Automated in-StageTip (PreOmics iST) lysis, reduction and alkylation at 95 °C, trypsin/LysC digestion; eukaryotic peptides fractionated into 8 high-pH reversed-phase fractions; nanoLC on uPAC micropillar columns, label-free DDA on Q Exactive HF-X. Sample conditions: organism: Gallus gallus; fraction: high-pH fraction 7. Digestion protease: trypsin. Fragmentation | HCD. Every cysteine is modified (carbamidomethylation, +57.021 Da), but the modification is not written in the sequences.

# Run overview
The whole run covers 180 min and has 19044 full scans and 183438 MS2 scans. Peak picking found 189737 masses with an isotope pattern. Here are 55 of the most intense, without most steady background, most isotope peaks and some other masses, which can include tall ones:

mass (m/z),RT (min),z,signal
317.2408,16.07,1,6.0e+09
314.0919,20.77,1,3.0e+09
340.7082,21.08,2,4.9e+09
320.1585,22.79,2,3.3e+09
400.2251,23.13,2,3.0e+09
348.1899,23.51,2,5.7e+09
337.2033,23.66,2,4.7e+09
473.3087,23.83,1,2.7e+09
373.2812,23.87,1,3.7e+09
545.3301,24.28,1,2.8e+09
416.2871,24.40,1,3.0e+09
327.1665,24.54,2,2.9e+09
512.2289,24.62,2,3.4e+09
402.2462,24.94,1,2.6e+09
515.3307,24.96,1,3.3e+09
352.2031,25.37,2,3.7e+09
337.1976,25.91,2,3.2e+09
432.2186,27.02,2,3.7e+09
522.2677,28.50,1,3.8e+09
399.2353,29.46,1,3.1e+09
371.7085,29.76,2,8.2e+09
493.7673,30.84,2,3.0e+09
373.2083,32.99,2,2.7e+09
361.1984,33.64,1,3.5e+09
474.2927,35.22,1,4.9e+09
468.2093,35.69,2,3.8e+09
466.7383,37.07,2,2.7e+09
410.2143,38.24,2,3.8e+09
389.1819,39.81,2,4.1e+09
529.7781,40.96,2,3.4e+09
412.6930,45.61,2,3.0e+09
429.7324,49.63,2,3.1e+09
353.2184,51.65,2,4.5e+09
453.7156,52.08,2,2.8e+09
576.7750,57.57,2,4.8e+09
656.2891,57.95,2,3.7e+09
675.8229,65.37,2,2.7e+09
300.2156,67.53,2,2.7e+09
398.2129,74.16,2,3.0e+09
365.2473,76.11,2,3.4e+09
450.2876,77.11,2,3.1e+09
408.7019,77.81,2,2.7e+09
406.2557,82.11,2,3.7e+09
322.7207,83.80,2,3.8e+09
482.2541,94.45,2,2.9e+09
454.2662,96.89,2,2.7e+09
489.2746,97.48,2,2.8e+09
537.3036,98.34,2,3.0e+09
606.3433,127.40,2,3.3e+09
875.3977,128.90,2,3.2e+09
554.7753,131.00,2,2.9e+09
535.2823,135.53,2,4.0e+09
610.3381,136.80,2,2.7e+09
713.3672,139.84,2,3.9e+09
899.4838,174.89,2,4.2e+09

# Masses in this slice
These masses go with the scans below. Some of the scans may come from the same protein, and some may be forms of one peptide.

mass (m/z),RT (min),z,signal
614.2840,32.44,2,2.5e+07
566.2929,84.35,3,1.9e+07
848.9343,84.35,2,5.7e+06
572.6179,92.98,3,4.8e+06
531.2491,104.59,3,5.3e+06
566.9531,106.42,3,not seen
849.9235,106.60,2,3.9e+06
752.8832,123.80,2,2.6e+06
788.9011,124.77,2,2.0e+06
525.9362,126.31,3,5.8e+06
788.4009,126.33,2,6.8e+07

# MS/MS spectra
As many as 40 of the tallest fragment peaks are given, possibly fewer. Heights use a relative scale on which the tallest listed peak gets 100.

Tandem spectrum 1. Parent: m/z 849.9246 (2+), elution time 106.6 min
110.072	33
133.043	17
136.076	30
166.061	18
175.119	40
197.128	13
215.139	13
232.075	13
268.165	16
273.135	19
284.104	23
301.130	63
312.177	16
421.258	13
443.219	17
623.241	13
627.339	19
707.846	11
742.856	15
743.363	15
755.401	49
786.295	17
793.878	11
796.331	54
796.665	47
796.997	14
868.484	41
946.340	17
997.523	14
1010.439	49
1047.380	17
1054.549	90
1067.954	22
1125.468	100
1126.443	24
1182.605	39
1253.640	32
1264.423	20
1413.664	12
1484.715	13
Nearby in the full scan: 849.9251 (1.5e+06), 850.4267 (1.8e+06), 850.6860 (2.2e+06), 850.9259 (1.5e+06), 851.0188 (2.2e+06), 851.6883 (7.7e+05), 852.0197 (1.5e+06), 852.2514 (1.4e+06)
Assigned peaks:
175.119,y1
312.177,y2
443.219,y3
627.339,y5
755.401,y7
868.484,y8
997.523,y9
1054.549,y10
1182.605,y11
1253.640,y12
1413.664,y13
1484.715,y14
742.856,y14^2
215.139,b2
197.128,b2-H2O
268.165,b3-H2O
232.075,internal-AC
110.072,H immonium
133.043,C(cam) immonium
743.363,y14^2 13C
Leading candidate: ITACAQGELGAALMHR (confidence 99%)
Source protein: Gamma-interferon-inducible lysosomal thiol reductase (IFI30, A0A8V1AG08)

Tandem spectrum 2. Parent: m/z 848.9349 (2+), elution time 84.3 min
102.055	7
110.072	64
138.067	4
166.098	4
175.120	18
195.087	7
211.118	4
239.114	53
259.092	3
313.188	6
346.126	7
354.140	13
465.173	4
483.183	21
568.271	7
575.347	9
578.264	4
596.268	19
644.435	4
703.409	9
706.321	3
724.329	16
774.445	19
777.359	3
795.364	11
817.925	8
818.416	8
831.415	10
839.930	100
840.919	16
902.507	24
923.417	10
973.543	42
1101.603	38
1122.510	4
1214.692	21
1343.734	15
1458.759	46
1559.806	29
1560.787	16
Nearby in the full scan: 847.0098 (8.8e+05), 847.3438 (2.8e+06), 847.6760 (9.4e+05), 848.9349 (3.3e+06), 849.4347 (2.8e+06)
Assigned peaks:
175.120,y1
575.347,y5
703.409,y6
774.445,y7
902.507,y8
973.543,y9
1101.603,y10
1214.692,y11
1343.734,y12
1458.759,y13
1559.806,y14
239.114,b2
354.140,b3
483.183,b4
596.268,b5
724.329,b6
795.364,b7
923.417,b8
1122.510,b10
465.173,b4-H2O
578.264,b5-H2O
706.321,b6-H2O
777.359,b7-H2O
211.118,a2
568.271,a5
839.930,p-H2O^2
313.188,internal-LQA
346.126,internal-TDE
102.055,E immonium
110.072,H immonium
Leading candidate: HTDELQAQAQSSLLR (confidence 99%)
Source protein: Gamma-interferon-inducible lysosomal thiol reductase (IFI30, A0A8V1AG08)

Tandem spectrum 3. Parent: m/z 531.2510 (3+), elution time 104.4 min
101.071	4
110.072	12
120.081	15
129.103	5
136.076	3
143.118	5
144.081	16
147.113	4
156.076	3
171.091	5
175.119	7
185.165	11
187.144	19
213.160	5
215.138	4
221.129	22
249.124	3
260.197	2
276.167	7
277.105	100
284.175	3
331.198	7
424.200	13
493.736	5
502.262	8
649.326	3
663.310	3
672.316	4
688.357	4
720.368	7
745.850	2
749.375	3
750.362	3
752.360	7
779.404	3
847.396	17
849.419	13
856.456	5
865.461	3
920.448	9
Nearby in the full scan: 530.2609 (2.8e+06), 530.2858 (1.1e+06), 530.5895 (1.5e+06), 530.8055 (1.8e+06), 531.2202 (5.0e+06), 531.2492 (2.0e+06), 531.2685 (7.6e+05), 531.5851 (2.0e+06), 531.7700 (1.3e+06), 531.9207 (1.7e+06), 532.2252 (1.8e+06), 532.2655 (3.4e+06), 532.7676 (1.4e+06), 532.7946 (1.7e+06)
Assigned peaks:
175.119,y1
276.167,y2
502.262,y4
649.326,y5
720.368,y6
849.419,y7
493.736,y8^2
672.316,y11^2
745.850,y12^2
249.124,b2
663.310,y11-H2O^2
221.129,a2
110.072,H immonium
120.081,F immonium
Leading candidate: TFEDLHEAFPETR (confidence 99%)
Source protein: ATP synthase subunit d, mitochondrial (ATP5H, E1C658)

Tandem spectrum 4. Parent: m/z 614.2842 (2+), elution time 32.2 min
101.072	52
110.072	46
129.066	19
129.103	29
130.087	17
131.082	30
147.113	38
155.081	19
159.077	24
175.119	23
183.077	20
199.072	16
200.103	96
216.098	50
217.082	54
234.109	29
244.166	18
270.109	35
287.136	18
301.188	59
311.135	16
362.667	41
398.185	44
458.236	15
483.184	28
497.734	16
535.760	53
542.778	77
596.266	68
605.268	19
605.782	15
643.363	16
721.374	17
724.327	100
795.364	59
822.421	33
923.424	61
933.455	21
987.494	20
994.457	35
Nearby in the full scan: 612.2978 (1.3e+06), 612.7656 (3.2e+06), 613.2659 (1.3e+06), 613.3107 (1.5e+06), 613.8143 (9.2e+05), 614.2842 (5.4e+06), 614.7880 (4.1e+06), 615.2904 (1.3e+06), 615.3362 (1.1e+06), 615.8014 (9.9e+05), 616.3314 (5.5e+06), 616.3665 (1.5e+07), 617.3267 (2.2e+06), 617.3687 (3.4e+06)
Relative to scan 2, the neutral mass is about 469.30 Da lighter. The peaks in common include scan 2's b4, b5, b6, b7 and b8. Moved by the same mass: that scan's y6 to 234.109 (y2 here).
Assigned peaks:
234.109,y2
483.184,b4
596.266,b5
724.327,b6
362.667,b6^2
795.364,b7
398.185,b7^2
923.424,b8
994.457,b9
497.734,b9^2
216.098,y2-H2O
217.082,y2-NH3
287.136,y3-H2O
200.103,internal-QA
101.072,Q immonium
110.072,H immonium
Leading candidate: HTDELQAQAQS (confidence 99%)
Source protein: Gamma-interferon-inducible lysosomal thiol reductase (IFI30, A0A8V1AG08)

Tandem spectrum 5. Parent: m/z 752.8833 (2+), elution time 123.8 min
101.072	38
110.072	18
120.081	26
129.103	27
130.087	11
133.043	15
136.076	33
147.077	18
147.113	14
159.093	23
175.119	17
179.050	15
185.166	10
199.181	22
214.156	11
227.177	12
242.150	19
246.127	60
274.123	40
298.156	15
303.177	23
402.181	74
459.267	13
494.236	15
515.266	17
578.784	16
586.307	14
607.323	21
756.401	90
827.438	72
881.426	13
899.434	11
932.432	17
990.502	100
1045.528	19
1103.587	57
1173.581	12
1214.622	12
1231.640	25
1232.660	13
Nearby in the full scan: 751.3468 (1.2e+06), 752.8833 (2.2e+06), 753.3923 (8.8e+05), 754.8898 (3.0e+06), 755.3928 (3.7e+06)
Assigned peaks:
175.119,y1
303.177,y3
756.401,y7
827.438,y8
990.502,y9
1103.587,y10
1231.640,y11
274.123,b2
402.181,b3
515.266,b4
1214.622,y11-NH3
607.323,y11-H2O^2
133.043,a1
246.127,a2
214.156,internal-LQ-CO
242.150,internal-LQ
101.072,Q immonium
136.076,Y immonium
Leading candidate: CLQLYAPQLDAGR (confidence 99%)
Source protein: Gamma-interferon-inducible lysosomal thiol reductase (IFI30, A0A8V1AG08)

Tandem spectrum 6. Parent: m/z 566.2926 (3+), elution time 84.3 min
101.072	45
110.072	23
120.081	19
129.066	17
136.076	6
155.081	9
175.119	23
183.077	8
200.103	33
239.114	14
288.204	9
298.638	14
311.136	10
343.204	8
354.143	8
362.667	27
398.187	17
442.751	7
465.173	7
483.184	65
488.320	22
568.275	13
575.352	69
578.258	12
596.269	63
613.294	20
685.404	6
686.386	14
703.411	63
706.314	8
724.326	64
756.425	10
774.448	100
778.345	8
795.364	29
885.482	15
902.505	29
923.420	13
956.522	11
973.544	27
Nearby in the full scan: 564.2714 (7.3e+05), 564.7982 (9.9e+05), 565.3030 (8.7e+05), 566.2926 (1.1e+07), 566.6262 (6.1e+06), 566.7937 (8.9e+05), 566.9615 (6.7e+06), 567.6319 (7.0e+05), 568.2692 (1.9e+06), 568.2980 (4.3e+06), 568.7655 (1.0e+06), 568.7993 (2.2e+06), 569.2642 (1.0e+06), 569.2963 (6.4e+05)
The same neutral mass as scan 2, at another charge and at about the same time. Shared peaks include that scan's b7, b8, y1, y5, y6, y7, y8 and y9.
Assigned peaks:
175.119,y1
288.204,y2
488.320,y4
575.352,y5
703.411,y6
774.448,y7
902.505,y8
973.544,y9
239.114,b2
354.143,b3
483.184,b4
596.269,b5
298.638,b5^2
724.326,b6
362.667,b6^2
795.364,b7
398.187,b7^2
923.420,b8
685.404,y6-H2O
686.386,y6-NH3
343.204,y6-H2O^2
885.482,y8-NH3
442.751,y8-H2O^2
956.522,y9-NH3
465.173,b4-H2O
578.258,b5-H2O
706.314,b6-H2O
778.345,b7-NH3
568.275,a5
200.103,internal-QA
101.072,Q immonium
110.072,H immonium
Leading candidate: HTDELQAQAQSSLLR (confidence 99%)
Source protein: Gamma-interferon-inducible lysosomal thiol reductase (IFI30, A0A8V1AG08)

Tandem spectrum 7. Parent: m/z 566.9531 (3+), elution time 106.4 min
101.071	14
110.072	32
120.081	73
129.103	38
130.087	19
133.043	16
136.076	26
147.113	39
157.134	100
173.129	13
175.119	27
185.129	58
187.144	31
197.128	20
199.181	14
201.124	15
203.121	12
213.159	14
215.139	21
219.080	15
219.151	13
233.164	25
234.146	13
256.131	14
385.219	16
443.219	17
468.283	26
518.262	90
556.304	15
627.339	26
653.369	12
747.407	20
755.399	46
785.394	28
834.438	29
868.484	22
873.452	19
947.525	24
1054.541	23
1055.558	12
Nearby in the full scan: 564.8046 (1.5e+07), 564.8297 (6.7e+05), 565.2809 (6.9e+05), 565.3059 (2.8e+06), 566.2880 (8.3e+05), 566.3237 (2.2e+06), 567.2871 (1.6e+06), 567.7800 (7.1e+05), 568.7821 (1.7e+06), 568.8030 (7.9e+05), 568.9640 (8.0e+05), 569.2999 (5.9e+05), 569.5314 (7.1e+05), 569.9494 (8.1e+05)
Same neutral mass as scan 1, in a different charge state and at about the same time. Shared peaks include that scan's b2, y1, y3, y5, y7, y8 and y10.
Assigned peaks:
175.119,y1
443.219,y3
556.304,y4
627.339,y5
755.399,y7
868.484,y8
1054.541,y10
215.139,b2
197.128,b2-H2O
187.144,a2
101.071,Q immonium
110.072,H immonium
133.043,C(cam) immonium
Leading candidate: ITACAQGELGAALMHR (confidence 99%)
Source protein: Gamma-interferon-inducible lysosomal thiol reductase (IFI30, A0A8V1AG08)

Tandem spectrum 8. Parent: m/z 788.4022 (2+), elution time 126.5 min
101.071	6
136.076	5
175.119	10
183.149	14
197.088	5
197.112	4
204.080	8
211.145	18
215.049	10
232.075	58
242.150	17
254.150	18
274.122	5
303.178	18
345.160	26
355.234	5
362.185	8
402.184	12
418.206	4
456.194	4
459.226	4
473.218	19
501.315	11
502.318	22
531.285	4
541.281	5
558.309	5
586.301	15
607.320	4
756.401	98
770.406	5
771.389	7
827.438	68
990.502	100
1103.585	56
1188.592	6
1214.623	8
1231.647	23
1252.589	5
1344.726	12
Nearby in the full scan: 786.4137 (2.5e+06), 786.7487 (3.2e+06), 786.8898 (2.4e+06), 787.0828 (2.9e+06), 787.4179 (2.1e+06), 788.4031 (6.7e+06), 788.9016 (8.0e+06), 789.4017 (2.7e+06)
Against scan 5, the neutral mass is about 71.04 Da heavier. The peaks in common include that scan's y1, y3, y7, y8, y9, y10 and y11. Shifted by that mass: scan 5's b2 to 345.160 (b3 here), b3 to 473.218 (b4 here), b4 to 586.301 (b5 here).
Assigned peaks:
175.119,y1
303.178,y3
418.206,y4
531.285,y5
756.401,y7
827.438,y8
990.502,y9
1103.585,y10
1231.647,y11
1344.726,y12
232.075,b2
345.160,b3
473.218,b4
586.301,b5
1214.623,y11-NH3
607.320,y11-H2O^2
456.194,b4-NH3
204.080,a2
558.309,a5
242.150,internal-LQ
274.122,internal-CL
355.234,internal-LQL
402.184,internal-CLQ
101.071,Q immonium
136.076,Y immonium
Leading candidate: ACLQLYAPQLDAGR (confidence 99%)
Source protein: Gamma-interferon-inducible lysosomal thiol reductase (IFI30, A0A8V1AG08)

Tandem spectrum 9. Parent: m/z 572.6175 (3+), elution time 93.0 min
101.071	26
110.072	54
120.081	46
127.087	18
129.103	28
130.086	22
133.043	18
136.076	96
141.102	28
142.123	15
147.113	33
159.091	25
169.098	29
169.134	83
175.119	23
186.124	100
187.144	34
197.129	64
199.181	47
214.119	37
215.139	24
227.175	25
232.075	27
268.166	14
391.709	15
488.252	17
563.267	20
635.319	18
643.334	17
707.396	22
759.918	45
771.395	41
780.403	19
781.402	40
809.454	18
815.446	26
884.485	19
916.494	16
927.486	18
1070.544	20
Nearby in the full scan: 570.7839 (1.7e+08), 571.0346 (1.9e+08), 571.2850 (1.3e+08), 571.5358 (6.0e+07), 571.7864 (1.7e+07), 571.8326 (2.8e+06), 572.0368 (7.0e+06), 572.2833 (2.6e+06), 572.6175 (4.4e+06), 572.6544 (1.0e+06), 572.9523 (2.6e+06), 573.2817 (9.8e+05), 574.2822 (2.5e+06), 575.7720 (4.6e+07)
Assigned peaks:
175.119,y1
643.334,y5
771.395,y7
884.485,y8
1070.544,y10
635.319,y12^2
215.139,b2
707.396,y7-CH4SO
197.129,b2-H2O
268.166,b3-H2O
187.144,a2
101.071,Q immonium
110.072,H immonium
133.043,C(cam) immonium
Leading candidate: ITACAQGELGAALM[+15.9949]HR picked at isotope +1 (confidence 90%)
Source protein: Gamma-interferon-inducible lysosomal thiol reductase (IFI30, A0A8V1AG08)

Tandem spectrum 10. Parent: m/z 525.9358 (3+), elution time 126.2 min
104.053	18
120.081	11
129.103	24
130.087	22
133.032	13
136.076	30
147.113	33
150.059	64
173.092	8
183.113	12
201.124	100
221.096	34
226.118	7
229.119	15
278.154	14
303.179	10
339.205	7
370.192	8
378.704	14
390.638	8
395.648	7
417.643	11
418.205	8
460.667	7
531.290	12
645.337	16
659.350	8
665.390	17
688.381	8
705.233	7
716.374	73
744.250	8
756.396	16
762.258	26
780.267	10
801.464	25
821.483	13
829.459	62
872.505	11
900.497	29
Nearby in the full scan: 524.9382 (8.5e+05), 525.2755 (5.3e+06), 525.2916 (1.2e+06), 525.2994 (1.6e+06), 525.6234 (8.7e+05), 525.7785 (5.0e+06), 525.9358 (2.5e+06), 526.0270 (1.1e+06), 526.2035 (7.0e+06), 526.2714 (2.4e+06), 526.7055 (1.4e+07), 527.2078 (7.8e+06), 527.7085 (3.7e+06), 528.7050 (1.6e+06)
Same neutral mass as scan 8, at another charge and at about the same time. The peaks in common include that scan's y3, y4, y5 and y7.
Assigned peaks:
303.179,y3
418.205,y4
531.290,y5
659.350,y6
756.396,y7
378.704,y7^2
370.192,y7-NH3^2
136.076,Y immonium
Leading candidate: ACLQLYAPQLDAGR (confidence 90%)
Source protein: Gamma-interferon-inducible lysosomal thiol reductase (IFI30, A0A8V1AG08)

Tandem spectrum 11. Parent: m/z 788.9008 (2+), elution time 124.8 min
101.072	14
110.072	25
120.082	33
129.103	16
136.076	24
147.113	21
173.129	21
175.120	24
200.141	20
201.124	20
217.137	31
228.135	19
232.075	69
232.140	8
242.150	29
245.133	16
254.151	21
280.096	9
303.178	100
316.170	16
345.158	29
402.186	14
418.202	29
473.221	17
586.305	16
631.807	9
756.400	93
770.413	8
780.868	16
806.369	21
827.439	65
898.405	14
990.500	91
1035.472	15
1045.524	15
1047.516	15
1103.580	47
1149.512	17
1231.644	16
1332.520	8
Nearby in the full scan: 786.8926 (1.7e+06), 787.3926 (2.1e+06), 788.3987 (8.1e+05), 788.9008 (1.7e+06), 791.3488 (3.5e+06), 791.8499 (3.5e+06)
Assigned peaks:
175.120,y1
232.140,y2
303.178,y3
418.202,y4
756.400,y7
827.439,y8
990.500,y9
1103.580,y10
1231.644,y11
232.075,b2
345.158,b3
473.221,b4
586.305,b5
1045.524,b9
242.150,internal-LQ
101.072,Q immonium
136.076,Y immonium
Leading candidate: ACLQLYAPQLDAGR picked at isotope +1 (confidence 99%)
Source protein: Gamma-interferon-inducible lysosomal thiol reductase (IFI30, A0A8V1AG08)

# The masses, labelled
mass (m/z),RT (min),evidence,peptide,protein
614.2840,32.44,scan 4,HTDELQAQAQS,IFI30
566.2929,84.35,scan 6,HTDELQAQAQSSLLR,IFI30
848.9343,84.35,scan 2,HTDELQAQAQSSLLR,IFI30
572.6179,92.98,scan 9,ITACAQGELGAALM[+15.9949]HR picked at isotope +1,IFI30
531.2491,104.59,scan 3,TFEDLHEAFPETR,ATP5H
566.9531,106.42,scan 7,ITACAQGELGAALMHR,IFI30
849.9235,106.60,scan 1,ITACAQGELGAALMHR,IFI30
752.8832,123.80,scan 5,CLQLYAPQLDAGR,IFI30
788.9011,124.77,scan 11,ACLQLYAPQLDAGR picked at isotope +1,IFI30
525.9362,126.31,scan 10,ACLQLYAPQLDAGR,IFI30
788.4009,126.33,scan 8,ACLQLYAPQLDAGR,IFI30

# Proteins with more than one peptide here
- Scans 1, 2, 4, 5, 6, 7, 8, 9, 10 and 11: 5 peptides of Gamma-interferon-inducible lysosomal thiol reductase (IFI30, A0A8V1AG08). These scans cover residues 316-345 and 369-383 of its 411 residues.